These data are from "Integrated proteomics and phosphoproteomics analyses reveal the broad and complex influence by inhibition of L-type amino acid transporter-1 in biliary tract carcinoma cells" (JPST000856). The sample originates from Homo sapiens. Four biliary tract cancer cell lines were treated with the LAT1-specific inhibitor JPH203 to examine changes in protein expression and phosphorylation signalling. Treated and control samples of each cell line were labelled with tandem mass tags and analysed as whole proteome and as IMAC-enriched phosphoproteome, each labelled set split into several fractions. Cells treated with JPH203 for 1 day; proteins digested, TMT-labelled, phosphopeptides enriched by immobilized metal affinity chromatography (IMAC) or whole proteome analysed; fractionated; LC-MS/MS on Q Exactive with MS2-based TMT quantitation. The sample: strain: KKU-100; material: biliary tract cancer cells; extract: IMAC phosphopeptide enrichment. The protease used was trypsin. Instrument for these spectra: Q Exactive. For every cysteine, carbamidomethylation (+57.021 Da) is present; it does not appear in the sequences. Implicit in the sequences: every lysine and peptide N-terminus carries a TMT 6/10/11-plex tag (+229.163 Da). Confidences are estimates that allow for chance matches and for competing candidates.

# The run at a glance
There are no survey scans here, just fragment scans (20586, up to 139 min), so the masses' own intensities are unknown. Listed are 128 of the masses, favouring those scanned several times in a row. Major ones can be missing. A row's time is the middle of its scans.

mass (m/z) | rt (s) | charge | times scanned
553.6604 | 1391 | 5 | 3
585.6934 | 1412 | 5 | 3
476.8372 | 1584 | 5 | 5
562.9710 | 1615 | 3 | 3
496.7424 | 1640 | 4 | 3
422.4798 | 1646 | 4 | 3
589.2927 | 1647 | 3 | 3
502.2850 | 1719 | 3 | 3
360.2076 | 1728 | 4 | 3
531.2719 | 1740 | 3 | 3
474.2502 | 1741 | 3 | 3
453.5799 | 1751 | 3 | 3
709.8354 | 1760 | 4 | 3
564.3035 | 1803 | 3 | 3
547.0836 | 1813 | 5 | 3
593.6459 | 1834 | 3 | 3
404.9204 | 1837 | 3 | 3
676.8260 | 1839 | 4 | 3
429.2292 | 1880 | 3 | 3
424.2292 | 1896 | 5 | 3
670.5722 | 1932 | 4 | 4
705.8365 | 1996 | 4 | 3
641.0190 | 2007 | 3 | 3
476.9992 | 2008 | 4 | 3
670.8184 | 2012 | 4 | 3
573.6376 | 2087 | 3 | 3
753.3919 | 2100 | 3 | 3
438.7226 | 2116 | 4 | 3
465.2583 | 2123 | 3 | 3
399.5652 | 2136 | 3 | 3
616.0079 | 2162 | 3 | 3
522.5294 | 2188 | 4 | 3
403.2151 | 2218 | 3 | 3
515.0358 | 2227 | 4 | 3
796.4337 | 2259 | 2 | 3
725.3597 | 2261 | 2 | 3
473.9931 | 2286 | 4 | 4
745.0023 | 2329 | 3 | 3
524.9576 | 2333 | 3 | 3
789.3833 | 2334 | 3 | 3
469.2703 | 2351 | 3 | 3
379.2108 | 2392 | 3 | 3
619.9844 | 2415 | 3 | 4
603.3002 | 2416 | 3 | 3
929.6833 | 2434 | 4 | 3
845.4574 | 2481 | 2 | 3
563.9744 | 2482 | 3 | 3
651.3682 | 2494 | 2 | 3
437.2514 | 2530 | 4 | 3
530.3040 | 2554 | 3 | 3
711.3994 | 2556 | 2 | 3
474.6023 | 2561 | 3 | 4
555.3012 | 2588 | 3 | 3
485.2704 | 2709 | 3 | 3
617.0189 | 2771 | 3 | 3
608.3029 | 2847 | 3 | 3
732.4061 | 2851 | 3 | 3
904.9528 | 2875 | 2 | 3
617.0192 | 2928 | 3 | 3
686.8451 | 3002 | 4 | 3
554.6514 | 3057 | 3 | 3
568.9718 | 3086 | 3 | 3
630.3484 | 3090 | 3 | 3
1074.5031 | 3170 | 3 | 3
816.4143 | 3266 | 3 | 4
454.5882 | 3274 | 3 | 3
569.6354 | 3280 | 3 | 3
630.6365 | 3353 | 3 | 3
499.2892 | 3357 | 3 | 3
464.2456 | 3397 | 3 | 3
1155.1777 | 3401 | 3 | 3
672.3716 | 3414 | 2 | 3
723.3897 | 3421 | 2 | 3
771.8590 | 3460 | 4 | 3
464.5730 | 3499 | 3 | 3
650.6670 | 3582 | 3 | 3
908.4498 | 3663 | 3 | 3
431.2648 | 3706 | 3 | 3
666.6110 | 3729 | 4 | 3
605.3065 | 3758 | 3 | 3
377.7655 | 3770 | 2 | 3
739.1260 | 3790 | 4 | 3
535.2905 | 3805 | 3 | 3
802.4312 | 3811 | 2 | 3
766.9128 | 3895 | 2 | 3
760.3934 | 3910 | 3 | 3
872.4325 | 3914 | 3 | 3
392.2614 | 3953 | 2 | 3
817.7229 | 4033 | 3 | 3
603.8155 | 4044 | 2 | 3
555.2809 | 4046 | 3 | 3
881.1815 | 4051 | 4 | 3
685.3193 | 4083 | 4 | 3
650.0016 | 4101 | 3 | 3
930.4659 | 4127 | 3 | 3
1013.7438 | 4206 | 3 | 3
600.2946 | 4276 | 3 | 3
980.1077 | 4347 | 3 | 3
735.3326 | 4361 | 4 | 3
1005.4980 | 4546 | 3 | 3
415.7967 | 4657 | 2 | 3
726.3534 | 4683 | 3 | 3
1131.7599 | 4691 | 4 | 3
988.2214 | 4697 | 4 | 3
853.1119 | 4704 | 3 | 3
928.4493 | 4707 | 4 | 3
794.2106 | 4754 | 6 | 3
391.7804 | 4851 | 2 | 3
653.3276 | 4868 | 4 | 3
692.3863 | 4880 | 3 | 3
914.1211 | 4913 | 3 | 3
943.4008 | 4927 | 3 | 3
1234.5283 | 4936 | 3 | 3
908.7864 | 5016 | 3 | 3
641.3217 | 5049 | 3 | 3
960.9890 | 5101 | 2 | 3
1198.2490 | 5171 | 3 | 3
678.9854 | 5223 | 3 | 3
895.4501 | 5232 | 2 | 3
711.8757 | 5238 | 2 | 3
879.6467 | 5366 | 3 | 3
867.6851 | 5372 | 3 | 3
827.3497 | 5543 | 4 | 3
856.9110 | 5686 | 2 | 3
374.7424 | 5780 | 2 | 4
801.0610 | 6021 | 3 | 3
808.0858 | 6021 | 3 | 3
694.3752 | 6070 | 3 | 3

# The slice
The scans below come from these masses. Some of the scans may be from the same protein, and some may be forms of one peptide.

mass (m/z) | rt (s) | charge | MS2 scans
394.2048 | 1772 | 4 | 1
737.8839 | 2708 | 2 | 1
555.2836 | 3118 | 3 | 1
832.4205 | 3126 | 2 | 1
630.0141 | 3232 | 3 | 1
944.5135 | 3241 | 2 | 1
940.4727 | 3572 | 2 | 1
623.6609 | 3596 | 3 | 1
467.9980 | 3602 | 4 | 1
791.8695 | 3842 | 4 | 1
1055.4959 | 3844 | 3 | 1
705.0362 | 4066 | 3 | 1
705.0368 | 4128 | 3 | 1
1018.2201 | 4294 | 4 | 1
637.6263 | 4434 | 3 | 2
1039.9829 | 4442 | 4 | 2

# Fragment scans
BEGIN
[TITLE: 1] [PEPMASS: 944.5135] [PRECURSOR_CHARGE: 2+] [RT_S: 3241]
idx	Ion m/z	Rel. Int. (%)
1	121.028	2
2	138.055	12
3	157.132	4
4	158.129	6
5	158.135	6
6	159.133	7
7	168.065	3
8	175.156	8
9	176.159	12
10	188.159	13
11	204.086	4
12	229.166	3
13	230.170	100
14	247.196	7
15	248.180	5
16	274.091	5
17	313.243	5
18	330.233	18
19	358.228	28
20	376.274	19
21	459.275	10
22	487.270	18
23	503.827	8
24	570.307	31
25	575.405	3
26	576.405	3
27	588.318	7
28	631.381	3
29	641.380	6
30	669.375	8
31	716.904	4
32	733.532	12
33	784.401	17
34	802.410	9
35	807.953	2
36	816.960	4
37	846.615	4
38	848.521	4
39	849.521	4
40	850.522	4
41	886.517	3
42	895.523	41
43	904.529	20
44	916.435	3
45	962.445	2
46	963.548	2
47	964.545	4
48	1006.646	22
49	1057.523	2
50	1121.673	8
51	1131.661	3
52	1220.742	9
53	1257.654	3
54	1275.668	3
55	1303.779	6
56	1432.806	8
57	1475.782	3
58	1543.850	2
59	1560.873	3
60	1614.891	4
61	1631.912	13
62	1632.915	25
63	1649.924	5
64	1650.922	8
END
First choice: QET[+79.9663]VDCLKK
Probability correct: 0.99
Peak labels: [(230.170, "cleaved tag"), (330.233, "a1"), (358.228, "b1"), (376.274, "y1"), (459.275, "a2"), (487.270, "b2"), (503.827, "y4(2+)"), (570.307, "b3-98"), (631.381, "internal-CLK"), (669.375, "b4-98"), (733.532, "y2"), (784.401, "b5-98"), (846.615, "y3"), (895.523, "prec-98(2+)"), (1006.646, "y4"), (1057.523, "b7-98"), (1121.673, "y5"), (1220.742, "y6"), (1303.779, "y7-98")]

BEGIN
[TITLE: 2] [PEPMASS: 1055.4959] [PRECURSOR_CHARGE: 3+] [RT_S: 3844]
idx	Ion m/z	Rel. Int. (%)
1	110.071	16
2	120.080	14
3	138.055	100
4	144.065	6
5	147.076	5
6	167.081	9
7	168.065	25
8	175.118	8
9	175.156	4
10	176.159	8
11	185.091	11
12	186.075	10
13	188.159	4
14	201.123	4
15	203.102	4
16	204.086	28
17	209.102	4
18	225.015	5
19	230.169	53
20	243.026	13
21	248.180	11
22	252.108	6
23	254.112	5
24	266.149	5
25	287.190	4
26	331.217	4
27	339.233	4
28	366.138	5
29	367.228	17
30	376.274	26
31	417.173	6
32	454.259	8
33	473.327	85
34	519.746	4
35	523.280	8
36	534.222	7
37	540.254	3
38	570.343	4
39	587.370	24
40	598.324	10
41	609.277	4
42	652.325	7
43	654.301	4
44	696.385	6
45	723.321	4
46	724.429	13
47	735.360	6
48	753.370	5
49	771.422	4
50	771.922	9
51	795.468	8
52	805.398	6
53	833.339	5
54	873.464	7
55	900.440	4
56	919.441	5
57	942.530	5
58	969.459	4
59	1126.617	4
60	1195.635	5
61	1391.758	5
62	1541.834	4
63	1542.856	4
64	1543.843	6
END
First choice: HSS[+79.9663]ETFSSTTTVTPVS[+79.9663]PSFAHNPK
Probability correct: 0.70
Alternatives: HSSET[+79.9663]FSSTTTVTPVS[+79.9663]PSFAHNPK (0.05); HS[+79.9663]SETFSSTTTVTPVS[+79.9663]PSFAHNPK (0.05)
Localization is not certain.
Peak labels under the best match: [(110.071, "immonium H"), (120.080, "immonium F"), (167.081, "internal-PS-18"), (185.091, "internal-PS"), (201.123, "internal-TV"), (203.102, "internal-TT"), (209.102, "internal-AH"), (230.169, "cleaved tag"), (252.108, "internal-HN"), (339.233, "a1"), (367.228, "b1"), (376.274, "y1"), (417.173, "b5-18(2+)"), (454.259, "b2"), (473.327, "y2"), (523.280, "b3-98"), (534.222, "b7-18(2+)"), (540.254, "internal-PSFAH"), (570.343, "y3-17"), (587.370, "y3"), (598.324, "y9-98(2+)"), (652.325, "b4-98"), (654.301, "internal-PSFAHN"), (696.385, "y11-98(2+)"), (724.429, "y4"), (753.370, "b5-98"), (795.468, "y5"), (833.339, "b5-18"), (900.440, "b6-98"), (942.530, "y6"), (1126.617, "y8"), (1195.635, "y9-98"), (1391.758, "y11-98")]

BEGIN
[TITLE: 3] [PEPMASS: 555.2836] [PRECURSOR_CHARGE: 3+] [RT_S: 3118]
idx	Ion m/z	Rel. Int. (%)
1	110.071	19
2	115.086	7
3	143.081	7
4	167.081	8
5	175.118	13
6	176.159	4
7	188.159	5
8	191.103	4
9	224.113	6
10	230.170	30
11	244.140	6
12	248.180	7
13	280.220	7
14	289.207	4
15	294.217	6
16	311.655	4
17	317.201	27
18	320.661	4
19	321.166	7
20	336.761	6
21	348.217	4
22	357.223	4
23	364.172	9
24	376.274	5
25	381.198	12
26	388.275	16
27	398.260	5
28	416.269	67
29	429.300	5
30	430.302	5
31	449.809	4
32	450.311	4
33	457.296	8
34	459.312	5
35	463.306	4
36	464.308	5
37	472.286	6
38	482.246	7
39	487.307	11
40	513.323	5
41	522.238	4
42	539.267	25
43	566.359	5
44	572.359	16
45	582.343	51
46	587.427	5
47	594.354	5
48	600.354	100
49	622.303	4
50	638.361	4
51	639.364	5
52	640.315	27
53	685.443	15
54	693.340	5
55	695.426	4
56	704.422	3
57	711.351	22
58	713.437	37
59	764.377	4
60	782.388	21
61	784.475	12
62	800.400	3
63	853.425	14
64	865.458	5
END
First choice: SVPSIAAATGTHS[+79.9663]R
Probability correct: 0.98
Peak labels: [(110.071, "immonium H"), (115.086, "internal-AA-28"), (143.081, "internal-AA"), (175.118, "y1"), (191.103, "y3-98(2+)"), (230.170, "cleaved tag"), (244.140, "y2-98"), (289.207, "a1"), (317.201, "b1"), (320.661, "y6-98(2+)"), (381.198, "y3-98"), (388.275, "a2"), (398.260, "b2-18"), (416.269, "b2"), (482.246, "y4-98"), (513.323, "b3"), (539.267, "y5-98"), (572.359, "a4"), (582.343, "b4-18"), (600.354, "b4"), (640.315, "y6-98"), (685.443, "a5"), (695.426, "b5-18"), (711.351, "y7-98"), (713.437, "b5"), (782.388, "y8-98"), (784.475, "b6"), (853.425, "y9-98")]

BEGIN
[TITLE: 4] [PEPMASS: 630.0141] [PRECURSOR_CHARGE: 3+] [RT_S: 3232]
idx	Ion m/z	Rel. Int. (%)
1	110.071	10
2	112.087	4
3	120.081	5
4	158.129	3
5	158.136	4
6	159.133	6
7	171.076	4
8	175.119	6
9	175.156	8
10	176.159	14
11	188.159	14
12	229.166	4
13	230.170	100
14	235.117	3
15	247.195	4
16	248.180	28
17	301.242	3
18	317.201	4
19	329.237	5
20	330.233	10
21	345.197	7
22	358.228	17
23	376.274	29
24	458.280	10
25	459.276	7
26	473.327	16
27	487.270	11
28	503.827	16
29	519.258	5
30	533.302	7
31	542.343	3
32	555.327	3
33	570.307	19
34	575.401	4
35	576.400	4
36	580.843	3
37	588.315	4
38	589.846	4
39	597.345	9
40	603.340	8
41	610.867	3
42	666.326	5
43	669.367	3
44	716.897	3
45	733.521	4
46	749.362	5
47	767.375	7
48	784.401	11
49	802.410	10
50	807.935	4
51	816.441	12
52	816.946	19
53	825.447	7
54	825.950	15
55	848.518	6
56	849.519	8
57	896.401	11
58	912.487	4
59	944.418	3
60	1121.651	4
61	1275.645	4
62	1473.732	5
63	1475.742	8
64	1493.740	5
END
Same neutral mass as scan 1, at another charge and at about the same time. Recurring here: that scan's b1, b2, y1 and y4(2+).
First choice: QET[+79.9663]VDCLKK
Probability correct: 0.99
Peak labels: [(230.170, "cleaved tag"), (330.233, "a1"), (358.228, "b1"), (376.274, "y1"), (459.276, "a2"), (487.270, "b2"), (503.827, "y4(2+)"), (570.307, "b3-98"), (597.345, "prec-98(3+)"), (610.867, "y6(2+)"), (784.401, "b5-98")]

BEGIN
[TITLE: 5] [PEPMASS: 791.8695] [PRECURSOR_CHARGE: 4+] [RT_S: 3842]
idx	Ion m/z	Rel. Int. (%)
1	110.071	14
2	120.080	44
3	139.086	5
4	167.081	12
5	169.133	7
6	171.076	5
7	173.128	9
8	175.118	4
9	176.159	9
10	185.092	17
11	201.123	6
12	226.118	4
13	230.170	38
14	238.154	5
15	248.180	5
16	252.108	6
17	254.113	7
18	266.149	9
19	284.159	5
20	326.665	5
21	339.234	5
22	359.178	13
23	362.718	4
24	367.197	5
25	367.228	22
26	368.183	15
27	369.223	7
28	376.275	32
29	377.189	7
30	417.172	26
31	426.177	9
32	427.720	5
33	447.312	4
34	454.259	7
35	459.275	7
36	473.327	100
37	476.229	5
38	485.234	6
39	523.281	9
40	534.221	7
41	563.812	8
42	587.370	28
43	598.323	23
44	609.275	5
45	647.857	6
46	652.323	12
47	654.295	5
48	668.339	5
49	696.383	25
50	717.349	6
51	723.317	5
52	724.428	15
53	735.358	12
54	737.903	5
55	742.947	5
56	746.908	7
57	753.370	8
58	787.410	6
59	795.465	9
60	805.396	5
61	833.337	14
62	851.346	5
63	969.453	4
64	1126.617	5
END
First choice: HSS[+79.9663]ETFSSTTTVTPVS[+79.9663]PSFAHNPK
Probability correct: 0.80
Alternatives: HS[+79.9663]SETFSSTTTVTPVS[+79.9663]PSFAHNPK (0.10)
Localization is not certain.
Peak labels under the best match: [(110.071, "immonium H"), (120.080, "immonium F"), (167.081, "internal-PS-18"), (173.128, "internal-TV-28"), (185.092, "internal-PS"), (201.123, "internal-TV"), (230.170, "cleaved tag"), (252.108, "internal-HN"), (326.665, "b4-98(2+)"), (339.234, "a1"), (362.718, "y4(2+)"), (367.228, "b1"), (376.275, "y1"), (377.189, "b5-98(2+)"), (417.172, "b5-18(2+)"), (426.177, "b5(2+)"), (454.259, "b2"), (473.327, "y2"), (523.281, "b3-98"), (534.221, "b7-18(2+)"), (563.812, "y8(2+)"), (587.370, "y3"), (598.323, "y9-98(2+)"), (647.857, "y10-98(2+)"), (652.323, "b4-98"), (654.295, "internal-PSFAHN"), (696.383, "y11-98(2+)"), (724.428, "y4"), (746.908, "y12-98(2+)"), (753.370, "b5-98"), (795.465, "y5"), (833.337, "b5-18"), (851.346, "b5"), (1126.617, "y8")]

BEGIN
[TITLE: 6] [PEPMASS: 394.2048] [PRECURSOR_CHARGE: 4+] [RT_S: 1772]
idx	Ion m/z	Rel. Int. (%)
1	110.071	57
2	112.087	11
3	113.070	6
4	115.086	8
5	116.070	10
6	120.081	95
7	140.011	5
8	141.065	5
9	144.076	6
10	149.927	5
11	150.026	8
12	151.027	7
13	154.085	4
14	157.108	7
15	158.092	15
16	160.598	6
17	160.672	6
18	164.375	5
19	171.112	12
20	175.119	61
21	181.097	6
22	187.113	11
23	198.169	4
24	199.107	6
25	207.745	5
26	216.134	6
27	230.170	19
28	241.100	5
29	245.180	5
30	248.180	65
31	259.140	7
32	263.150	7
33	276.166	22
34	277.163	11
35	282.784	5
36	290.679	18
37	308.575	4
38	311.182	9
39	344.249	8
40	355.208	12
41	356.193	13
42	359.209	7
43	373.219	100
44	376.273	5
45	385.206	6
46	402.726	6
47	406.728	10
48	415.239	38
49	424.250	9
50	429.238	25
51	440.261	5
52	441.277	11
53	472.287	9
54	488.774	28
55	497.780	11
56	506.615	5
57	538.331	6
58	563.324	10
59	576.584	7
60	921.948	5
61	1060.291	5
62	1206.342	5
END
First choice: not identified

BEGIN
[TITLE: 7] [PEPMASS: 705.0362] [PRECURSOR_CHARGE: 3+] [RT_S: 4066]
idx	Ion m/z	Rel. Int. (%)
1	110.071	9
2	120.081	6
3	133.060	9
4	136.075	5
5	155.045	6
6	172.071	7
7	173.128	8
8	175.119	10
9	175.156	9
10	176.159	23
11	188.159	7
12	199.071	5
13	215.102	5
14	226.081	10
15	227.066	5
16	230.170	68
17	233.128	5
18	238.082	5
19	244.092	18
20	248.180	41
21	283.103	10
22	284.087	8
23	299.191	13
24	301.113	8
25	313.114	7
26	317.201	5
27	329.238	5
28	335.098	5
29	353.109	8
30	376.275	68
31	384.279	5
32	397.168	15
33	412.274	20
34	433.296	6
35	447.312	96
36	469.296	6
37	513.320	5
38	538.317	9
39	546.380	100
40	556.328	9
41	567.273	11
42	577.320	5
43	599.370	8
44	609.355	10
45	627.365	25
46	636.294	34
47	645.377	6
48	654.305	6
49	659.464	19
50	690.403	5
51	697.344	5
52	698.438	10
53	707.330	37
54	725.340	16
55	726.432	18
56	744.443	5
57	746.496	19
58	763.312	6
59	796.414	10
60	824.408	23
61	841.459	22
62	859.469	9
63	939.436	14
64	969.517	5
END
First choice: S[+79.9663]IGSAVDQGNESIVAK
Probability correct: 0.99
Peak labels: [(172.071, "internal-GN"), (215.102, "internal-VD"), (230.170, "cleaved tag"), (244.092, "internal-DQ"), (301.113, "internal-DQG"), (376.275, "y1"), (397.168, "b1"), (412.274, "b2-98"), (447.312, "y2"), (469.296, "b3-98"), (546.380, "y3"), (556.328, "b4-98"), (567.273, "b3"), (627.365, "b5-98"), (636.294, "b4-18"), (654.305, "b4"), (659.464, "y4"), (697.344, "a5"), (707.330, "b5-18"), (725.340, "b5"), (726.432, "b6-98"), (746.496, "y5"), (796.414, "a6"), (824.408, "b6"), (841.459, "b7-98"), (939.436, "b7"), (969.517, "b8-98")]

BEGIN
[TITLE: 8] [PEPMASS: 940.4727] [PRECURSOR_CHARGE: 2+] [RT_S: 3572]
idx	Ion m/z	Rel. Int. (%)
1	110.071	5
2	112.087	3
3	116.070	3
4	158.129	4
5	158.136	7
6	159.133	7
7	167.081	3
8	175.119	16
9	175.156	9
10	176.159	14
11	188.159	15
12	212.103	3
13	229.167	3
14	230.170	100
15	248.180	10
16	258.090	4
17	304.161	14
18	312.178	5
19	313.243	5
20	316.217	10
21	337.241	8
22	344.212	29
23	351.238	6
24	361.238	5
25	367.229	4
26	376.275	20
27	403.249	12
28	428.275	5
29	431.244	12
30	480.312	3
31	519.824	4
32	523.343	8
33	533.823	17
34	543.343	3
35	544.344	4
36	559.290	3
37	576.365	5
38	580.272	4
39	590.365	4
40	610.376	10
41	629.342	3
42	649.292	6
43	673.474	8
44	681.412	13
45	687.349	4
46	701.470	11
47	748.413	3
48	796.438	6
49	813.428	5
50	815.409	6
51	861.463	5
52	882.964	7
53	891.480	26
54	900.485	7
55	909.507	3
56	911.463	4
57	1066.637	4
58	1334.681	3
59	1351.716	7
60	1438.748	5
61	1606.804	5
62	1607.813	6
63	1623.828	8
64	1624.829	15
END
First choice: NSPTFKS[+79.9663]FEER
Probability correct: 0.98
Peak labels: [(112.087, "immonium R-17"), (175.119, "y1"), (230.170, "cleaved tag"), (304.161, "y2"), (316.217, "a1"), (344.212, "b1"), (403.249, "a2"), (431.244, "b2"), (580.272, "y4"), (629.342, "b4"), (649.292, "y5-98"), (891.480, "prec-98(2+)"), (1351.716, "y9-98"), (1438.748, "y10-98")]

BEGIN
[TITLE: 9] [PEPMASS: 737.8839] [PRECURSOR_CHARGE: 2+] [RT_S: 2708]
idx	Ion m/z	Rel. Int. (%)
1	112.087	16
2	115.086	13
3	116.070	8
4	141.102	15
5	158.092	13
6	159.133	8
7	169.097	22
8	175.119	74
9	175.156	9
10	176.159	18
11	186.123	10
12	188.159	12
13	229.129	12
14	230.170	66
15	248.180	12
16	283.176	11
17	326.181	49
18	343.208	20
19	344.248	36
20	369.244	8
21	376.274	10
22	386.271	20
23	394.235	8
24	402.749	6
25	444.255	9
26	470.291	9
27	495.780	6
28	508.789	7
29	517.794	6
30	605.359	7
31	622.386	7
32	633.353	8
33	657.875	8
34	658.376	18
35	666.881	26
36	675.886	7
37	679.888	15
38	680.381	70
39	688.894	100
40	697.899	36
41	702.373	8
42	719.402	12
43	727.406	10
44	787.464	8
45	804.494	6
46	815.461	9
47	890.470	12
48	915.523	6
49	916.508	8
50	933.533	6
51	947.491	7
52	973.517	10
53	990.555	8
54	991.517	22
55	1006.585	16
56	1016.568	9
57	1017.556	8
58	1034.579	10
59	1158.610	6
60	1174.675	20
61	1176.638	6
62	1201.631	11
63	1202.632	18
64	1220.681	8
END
First choice: RTYS[+79.9663]LTTPAR
Probability correct: 0.90
Alternatives: RTYSLT[+79.9663]TPAR (0.05)
Localization is not certain.
Peak labels under the best match: [(112.087, "immonium R-17"), (158.092, "y1-17"), (175.119, "y1"), (229.129, "y2-17"), (230.170, "cleaved tag"), (326.181, "y3-17"), (343.208, "y3"), (386.271, "b1"), (444.255, "y4"), (470.291, "b2-17"), (517.794, "b7-98(2+)"), (622.386, "a3"), (633.353, "b3-17"), (688.894, "prec-98(2+)"), (719.402, "b4-98"), (727.406, "y7-98"), (890.470, "y8-98"), (933.533, "b6-98"), (991.517, "y9-98"), (1034.579, "b7-98")]

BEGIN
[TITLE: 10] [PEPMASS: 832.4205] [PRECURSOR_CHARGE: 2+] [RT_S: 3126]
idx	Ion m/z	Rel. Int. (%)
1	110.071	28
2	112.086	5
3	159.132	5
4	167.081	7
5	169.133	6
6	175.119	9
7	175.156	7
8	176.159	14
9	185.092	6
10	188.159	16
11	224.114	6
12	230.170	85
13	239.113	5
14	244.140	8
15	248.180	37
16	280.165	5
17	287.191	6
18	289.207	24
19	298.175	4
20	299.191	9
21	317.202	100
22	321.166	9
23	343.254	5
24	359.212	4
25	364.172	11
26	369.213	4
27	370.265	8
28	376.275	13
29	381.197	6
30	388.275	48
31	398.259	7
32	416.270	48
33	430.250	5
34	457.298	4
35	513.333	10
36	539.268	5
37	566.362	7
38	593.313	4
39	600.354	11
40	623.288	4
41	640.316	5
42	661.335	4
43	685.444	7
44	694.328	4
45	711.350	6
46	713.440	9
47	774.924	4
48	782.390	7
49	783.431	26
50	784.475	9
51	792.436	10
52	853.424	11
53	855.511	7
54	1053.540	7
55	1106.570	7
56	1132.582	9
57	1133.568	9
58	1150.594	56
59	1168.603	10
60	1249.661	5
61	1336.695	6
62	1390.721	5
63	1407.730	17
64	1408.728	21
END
The same neutral mass as scan 3, in a different charge state and at about the same time. Shared peaks include scan 3's b1, b2, b4, b5, b6 and y1.
First choice: SVPSIAAATGTHS[+79.9663]R
Probability correct: 0.95
Peak labels: [(110.071, "immonium H"), (112.086, "immonium R-17"), (167.081, "internal-PS-18"), (175.119, "y1"), (185.092, "internal-PS"), (230.170, "cleaved tag"), (239.113, "internal-TH"), (244.140, "y2-98"), (280.165, "internal-PSI-18"), (289.207, "a1"), (298.175, "internal-PSI"), (317.202, "b1"), (369.213, "internal-PSIA"), (381.197, "y3-98"), (388.275, "a2"), (398.259, "b2-18"), (416.270, "b2"), (539.268, "y5-98"), (600.354, "b4"), (640.316, "y6-98"), (685.444, "a5"), (711.350, "y7-98"), (713.440, "b5"), (782.390, "y8-98"), (783.431, "prec-98(2+)"), (784.475, "b6"), (853.424, "y9-98"), (855.511, "b7"), (1053.540, "y11-98"), (1150.594, "y12-98"), (1249.661, "y13-98")]

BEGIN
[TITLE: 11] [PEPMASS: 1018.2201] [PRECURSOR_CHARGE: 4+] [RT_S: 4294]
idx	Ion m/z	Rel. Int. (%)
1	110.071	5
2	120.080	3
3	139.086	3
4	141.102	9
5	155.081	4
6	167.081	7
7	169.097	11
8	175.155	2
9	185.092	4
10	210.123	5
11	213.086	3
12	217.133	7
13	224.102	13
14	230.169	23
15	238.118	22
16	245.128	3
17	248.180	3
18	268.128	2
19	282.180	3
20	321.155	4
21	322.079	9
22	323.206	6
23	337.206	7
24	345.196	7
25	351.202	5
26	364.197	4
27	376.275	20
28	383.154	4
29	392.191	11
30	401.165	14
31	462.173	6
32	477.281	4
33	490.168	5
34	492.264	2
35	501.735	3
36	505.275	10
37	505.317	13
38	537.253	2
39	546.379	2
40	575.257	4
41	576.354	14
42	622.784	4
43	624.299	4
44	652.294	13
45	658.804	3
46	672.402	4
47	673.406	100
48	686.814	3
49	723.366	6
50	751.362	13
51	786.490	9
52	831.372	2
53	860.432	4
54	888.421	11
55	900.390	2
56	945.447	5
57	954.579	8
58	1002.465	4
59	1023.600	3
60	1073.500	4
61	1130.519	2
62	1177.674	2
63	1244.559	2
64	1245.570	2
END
First choice: DFCVHGGAGGGAGSSGGSSSQTPSTDPFPGS[+79.9663]PAIPAEK
Probability correct: 0.75
Alternatives: DFCVHGGAGGGAGSSGGSSSQT[+79.9663]PSTDPFPGSPAIPAEK (0.05)
Localization is not certain.
Peak labels under the best match: [(110.071, "immonium H"), (120.080, "immonium F"), (141.102, "internal-PA-28"), (155.081, "internal-PG"), (167.081, "internal-PS-18"), (169.097, "internal-PA"), (185.092, "internal-PS"), (213.086, "internal-DP"), (217.133, "internal-PF-28"), (230.169, "cleaved tag"), (245.128, "internal-PF"), (282.180, "internal-PAI"), (322.079, "internal-PGS[+79.9663]"), (337.206, "y4(2+)"), (345.196, "b1"), (376.275, "y1"), (401.165, "internal-PSTD"), (490.168, "internal-PGS[+79.9663]PA"), (492.264, "b2"), (501.735, "b7(2+)"), (505.317, "y2"), (537.253, "b8(2+)"), (576.354, "y3"), (622.784, "b11(2+)"), (624.299, "a3"), (652.294, "b3"), (673.406, "y4"), (686.814, "b13(2+)"), (723.366, "a4"), (751.362, "b4"), (786.490, "y5"), (888.421, "b5"), (945.447, "b6"), (954.579, "y7"), (1002.465, "b7"), (1023.600, "y8-98"), (1073.500, "b8"), (1130.519, "b9"), (1177.674, "y10-98"), (1244.559, "b11"), (1245.570, "b11 M+1")]

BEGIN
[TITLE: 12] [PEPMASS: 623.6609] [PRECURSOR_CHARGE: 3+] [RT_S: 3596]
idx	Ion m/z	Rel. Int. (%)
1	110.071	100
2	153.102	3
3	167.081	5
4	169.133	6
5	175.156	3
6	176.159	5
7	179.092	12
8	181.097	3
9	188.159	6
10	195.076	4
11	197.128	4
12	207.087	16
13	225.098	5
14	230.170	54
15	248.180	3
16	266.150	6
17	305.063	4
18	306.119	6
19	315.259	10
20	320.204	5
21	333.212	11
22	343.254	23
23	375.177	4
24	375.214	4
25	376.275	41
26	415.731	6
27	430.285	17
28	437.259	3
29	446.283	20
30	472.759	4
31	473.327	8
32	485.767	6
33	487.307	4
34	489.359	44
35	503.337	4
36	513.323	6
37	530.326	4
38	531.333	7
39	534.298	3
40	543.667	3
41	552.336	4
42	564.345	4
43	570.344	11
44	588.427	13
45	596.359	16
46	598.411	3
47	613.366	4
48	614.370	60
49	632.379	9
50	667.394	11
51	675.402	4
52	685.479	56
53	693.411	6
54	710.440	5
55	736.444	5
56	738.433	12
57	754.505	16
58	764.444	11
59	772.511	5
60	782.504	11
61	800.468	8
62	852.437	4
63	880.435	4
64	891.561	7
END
First choice: LSTT[+79.9663]PAHS[+79.9663]PVLK
Probability correct: 0.98
Peak labels: [(110.071, "immonium H"), (169.133, "internal-PV-28"), (197.128, "internal-PV"), (230.170, "cleaved tag"), (305.063, "internal-HS[+79.9663]"), (315.259, "a1"), (343.254, "b1"), (376.275, "y1"), (430.285, "b2"), (446.283, "y6-98(2+)"), (489.359, "y2"), (503.337, "a3"), (513.323, "b3-18"), (530.326, "y8-98(2+)"), (531.333, "b3"), (588.427, "y3"), (614.370, "b4-98"), (685.479, "y4"), (754.505, "y5-98"), (852.437, "a6"), (880.435, "b6"), (891.561, "y6-98")]

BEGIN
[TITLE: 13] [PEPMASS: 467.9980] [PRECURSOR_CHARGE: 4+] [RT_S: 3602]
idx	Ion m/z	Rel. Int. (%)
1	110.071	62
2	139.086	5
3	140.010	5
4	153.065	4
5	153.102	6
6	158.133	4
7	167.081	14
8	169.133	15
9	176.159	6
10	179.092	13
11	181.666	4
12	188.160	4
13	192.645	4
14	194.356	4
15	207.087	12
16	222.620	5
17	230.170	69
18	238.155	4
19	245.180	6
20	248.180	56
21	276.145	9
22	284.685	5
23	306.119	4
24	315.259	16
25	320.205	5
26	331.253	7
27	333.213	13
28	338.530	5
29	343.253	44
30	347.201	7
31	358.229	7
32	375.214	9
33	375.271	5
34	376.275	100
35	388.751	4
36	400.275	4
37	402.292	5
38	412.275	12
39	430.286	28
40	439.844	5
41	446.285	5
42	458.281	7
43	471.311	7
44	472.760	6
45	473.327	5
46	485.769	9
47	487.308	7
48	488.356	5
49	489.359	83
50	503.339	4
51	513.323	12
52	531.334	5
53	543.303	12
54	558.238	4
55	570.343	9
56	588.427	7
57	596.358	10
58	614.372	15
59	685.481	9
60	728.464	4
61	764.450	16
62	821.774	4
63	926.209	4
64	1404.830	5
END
Same neutral mass as scan 12, at another charge and at about the same time. Shared peaks include that scan's b1, b2, b3, y1, y2, y3 and y4.
First choice: LSTT[+79.9663]PAHS[+79.9663]PVLK
Probability correct: 0.98
Peak labels: [(110.071, "immonium H"), (230.170, "cleaved tag"), (245.180, "y2(2+)"), (315.259, "a1"), (343.253, "b1"), (376.275, "y1"), (402.292, "a2"), (412.275, "b2-18"), (430.286, "b2"), (446.285, "y6-98(2+)"), (489.359, "y2"), (503.339, "a3"), (513.323, "b3-18"), (531.334, "b3"), (588.427, "y3"), (614.372, "b4-98"), (685.481, "y4")]

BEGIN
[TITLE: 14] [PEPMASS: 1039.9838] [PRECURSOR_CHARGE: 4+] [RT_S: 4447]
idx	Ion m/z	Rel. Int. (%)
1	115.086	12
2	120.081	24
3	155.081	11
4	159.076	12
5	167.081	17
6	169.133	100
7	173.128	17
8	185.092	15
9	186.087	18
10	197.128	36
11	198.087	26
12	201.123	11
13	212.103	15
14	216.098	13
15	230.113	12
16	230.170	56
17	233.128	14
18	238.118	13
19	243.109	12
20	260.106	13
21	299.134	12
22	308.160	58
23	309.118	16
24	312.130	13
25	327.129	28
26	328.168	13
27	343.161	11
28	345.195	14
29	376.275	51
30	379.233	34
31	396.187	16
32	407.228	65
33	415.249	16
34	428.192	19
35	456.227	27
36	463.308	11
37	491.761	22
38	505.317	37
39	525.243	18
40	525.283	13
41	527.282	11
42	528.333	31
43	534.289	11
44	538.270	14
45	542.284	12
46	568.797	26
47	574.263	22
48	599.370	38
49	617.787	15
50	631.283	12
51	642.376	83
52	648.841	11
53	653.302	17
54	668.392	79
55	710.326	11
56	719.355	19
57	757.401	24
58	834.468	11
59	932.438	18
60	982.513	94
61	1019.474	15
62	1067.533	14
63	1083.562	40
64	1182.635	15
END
First choice: no peptide assigned

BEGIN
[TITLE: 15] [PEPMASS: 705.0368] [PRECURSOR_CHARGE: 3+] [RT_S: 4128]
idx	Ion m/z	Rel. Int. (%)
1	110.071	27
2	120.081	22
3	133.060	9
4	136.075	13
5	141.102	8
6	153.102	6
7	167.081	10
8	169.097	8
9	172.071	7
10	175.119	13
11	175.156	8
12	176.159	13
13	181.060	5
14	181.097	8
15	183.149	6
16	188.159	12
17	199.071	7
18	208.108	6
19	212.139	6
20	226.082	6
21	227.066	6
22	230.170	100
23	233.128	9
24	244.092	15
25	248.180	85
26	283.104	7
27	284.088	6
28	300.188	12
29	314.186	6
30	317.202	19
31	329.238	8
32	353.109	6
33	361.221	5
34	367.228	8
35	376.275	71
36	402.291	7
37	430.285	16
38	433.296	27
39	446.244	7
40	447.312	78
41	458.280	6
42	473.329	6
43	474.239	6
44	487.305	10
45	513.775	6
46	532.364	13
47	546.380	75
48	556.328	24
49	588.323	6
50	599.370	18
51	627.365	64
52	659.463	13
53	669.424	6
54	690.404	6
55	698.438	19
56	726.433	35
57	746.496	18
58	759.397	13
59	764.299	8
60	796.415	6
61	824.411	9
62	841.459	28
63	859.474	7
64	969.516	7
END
The same precursor as scan 7. A modification may sit on another residue here, which would move the fragments between the two sites. Recurring here: that scan's b6, y1, y2, y3, y4 and y5.
First choice: SIGS[+79.9663]AVDQGNESIVAK
Probability correct: 0.99
Peak labels: [(172.071, "internal-GN"), (230.170, "cleaved tag"), (244.092, "internal-DQ"), (300.188, "internal-SIV"), (317.202, "b1"), (376.275, "y1"), (402.291, "a2"), (430.285, "b2"), (447.312, "y2"), (487.305, "b3"), (546.380, "y3"), (556.328, "b4-98"), (627.365, "b5-98"), (659.463, "y4"), (726.433, "b6-98"), (746.496, "y5"), (796.415, "a6"), (824.411, "b6"), (841.459, "b7-98"), (969.516, "b8-98")]

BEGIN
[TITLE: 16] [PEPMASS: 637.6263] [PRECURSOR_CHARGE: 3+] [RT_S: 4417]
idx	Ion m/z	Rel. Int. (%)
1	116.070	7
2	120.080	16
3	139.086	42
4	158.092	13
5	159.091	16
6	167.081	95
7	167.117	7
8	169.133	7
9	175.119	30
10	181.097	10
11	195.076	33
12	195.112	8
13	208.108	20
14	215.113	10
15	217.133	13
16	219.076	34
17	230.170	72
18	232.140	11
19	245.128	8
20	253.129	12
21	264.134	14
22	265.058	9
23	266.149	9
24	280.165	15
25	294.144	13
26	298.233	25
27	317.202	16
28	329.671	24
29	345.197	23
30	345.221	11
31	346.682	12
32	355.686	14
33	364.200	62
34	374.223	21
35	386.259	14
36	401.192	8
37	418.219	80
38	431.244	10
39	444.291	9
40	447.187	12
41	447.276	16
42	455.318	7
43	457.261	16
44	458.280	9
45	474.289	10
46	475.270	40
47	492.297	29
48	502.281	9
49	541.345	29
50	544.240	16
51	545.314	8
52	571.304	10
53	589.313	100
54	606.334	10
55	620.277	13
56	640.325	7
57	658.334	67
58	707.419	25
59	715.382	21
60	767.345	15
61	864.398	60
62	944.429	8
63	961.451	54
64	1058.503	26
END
First choice: SGTNS[+79.9663]PPPPFSDWGR
Probability correct: 0.99
Peak labels: [(120.080, "immonium F"), (158.092, "y1-17"), (159.091, "immonium W"), (167.117, "internal-PP-28"), (175.119, "y1"), (195.112, "internal-PP"), (215.113, "y2-17"), (217.133, "internal-PF-28"), (230.170, "cleaved tag"), (232.140, "y2"), (245.128, "internal-PF"), (265.058, "internal-S[+79.9663]P"), (317.202, "b1"), (374.223, "b2"), (401.192, "y3-17"), (418.219, "y3"), (447.187, "internal-PFSD"), (447.276, "a3"), (457.261, "b3-18"), (475.270, "b3"), (544.240, "internal-PPFSD"), (571.304, "b4-18"), (589.313, "b4"), (620.277, "y5"), (658.334, "b5-98"), (767.345, "y6"), (864.398, "y7"), (944.429, "y8-17"), (961.451, "y8"), (1058.503, "y9")]

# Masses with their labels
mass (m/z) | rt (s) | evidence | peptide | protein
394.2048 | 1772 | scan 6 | unknown | -
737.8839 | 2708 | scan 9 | RTYS[+79.9663]LTTPAR (site uncertain) | IRS2
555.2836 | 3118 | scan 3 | SVPSIAAATGTHS[+79.9663]R | AMOTL1
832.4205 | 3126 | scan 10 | SVPSIAAATGTHS[+79.9663]R | AMOTL1
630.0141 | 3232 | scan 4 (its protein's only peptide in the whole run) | QET[+79.9663]VDCLKK | CAMK2D (or a close relative) (rests on one peptide)
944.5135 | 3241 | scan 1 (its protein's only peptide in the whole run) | QET[+79.9663]VDCLKK | CAMK2D (or a close relative) (rests on one peptide)
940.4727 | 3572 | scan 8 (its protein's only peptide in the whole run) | NSPTFKS[+79.9663]FEER | TPD52L1 (rests on one peptide)
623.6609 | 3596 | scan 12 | LSTT[+79.9663]PAHS[+79.9663]PVLK | AMOTL1
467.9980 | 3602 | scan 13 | LSTT[+79.9663]PAHS[+79.9663]PVLK | AMOTL1
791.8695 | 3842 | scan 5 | HSS[+79.9663]ETFSSTTTVTPVS[+79.9663]PSFAHNPK (site uncertain) | IRS2
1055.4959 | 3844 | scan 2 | HSS[+79.9663]ETFSSTTTVTPVS[+79.9663]PSFAHNPK (site uncertain) | IRS2
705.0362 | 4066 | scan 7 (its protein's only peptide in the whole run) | S[+79.9663]IGSAVDQGNESIVAK | RACGAP1 (rests on one peptide)
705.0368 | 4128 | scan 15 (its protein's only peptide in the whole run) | SIGS[+79.9663]AVDQGNESIVAK | RACGAP1 (rests on one peptide)
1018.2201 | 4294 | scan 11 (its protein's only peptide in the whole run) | DFCVHGGAGGGAGSSGGSSSQTPSTDPFPGS[+79.9663]PAIPAEK (site uncertain) | INTS5 (rests on one peptide)
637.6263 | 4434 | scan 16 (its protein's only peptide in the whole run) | SGTNS[+79.9663]PPPPFSDWGR | FBXO4 (rests on one peptide)
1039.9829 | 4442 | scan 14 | unknown | -

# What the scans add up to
- Scans 2, 5 and 9: 2 peptides of Insulin receptor substrate 2 (IRS2, Q9Y4H2). These scans cover residues 574-583 and 1147-1170 of its 1338 residues.
- Scans 3, 10, 12 and 13: 2 peptides of Angiomotin-like protein 1 (AMOTL1, Q8IY63). These scans cover residues 793-806 and 899-910 of its 956 residues.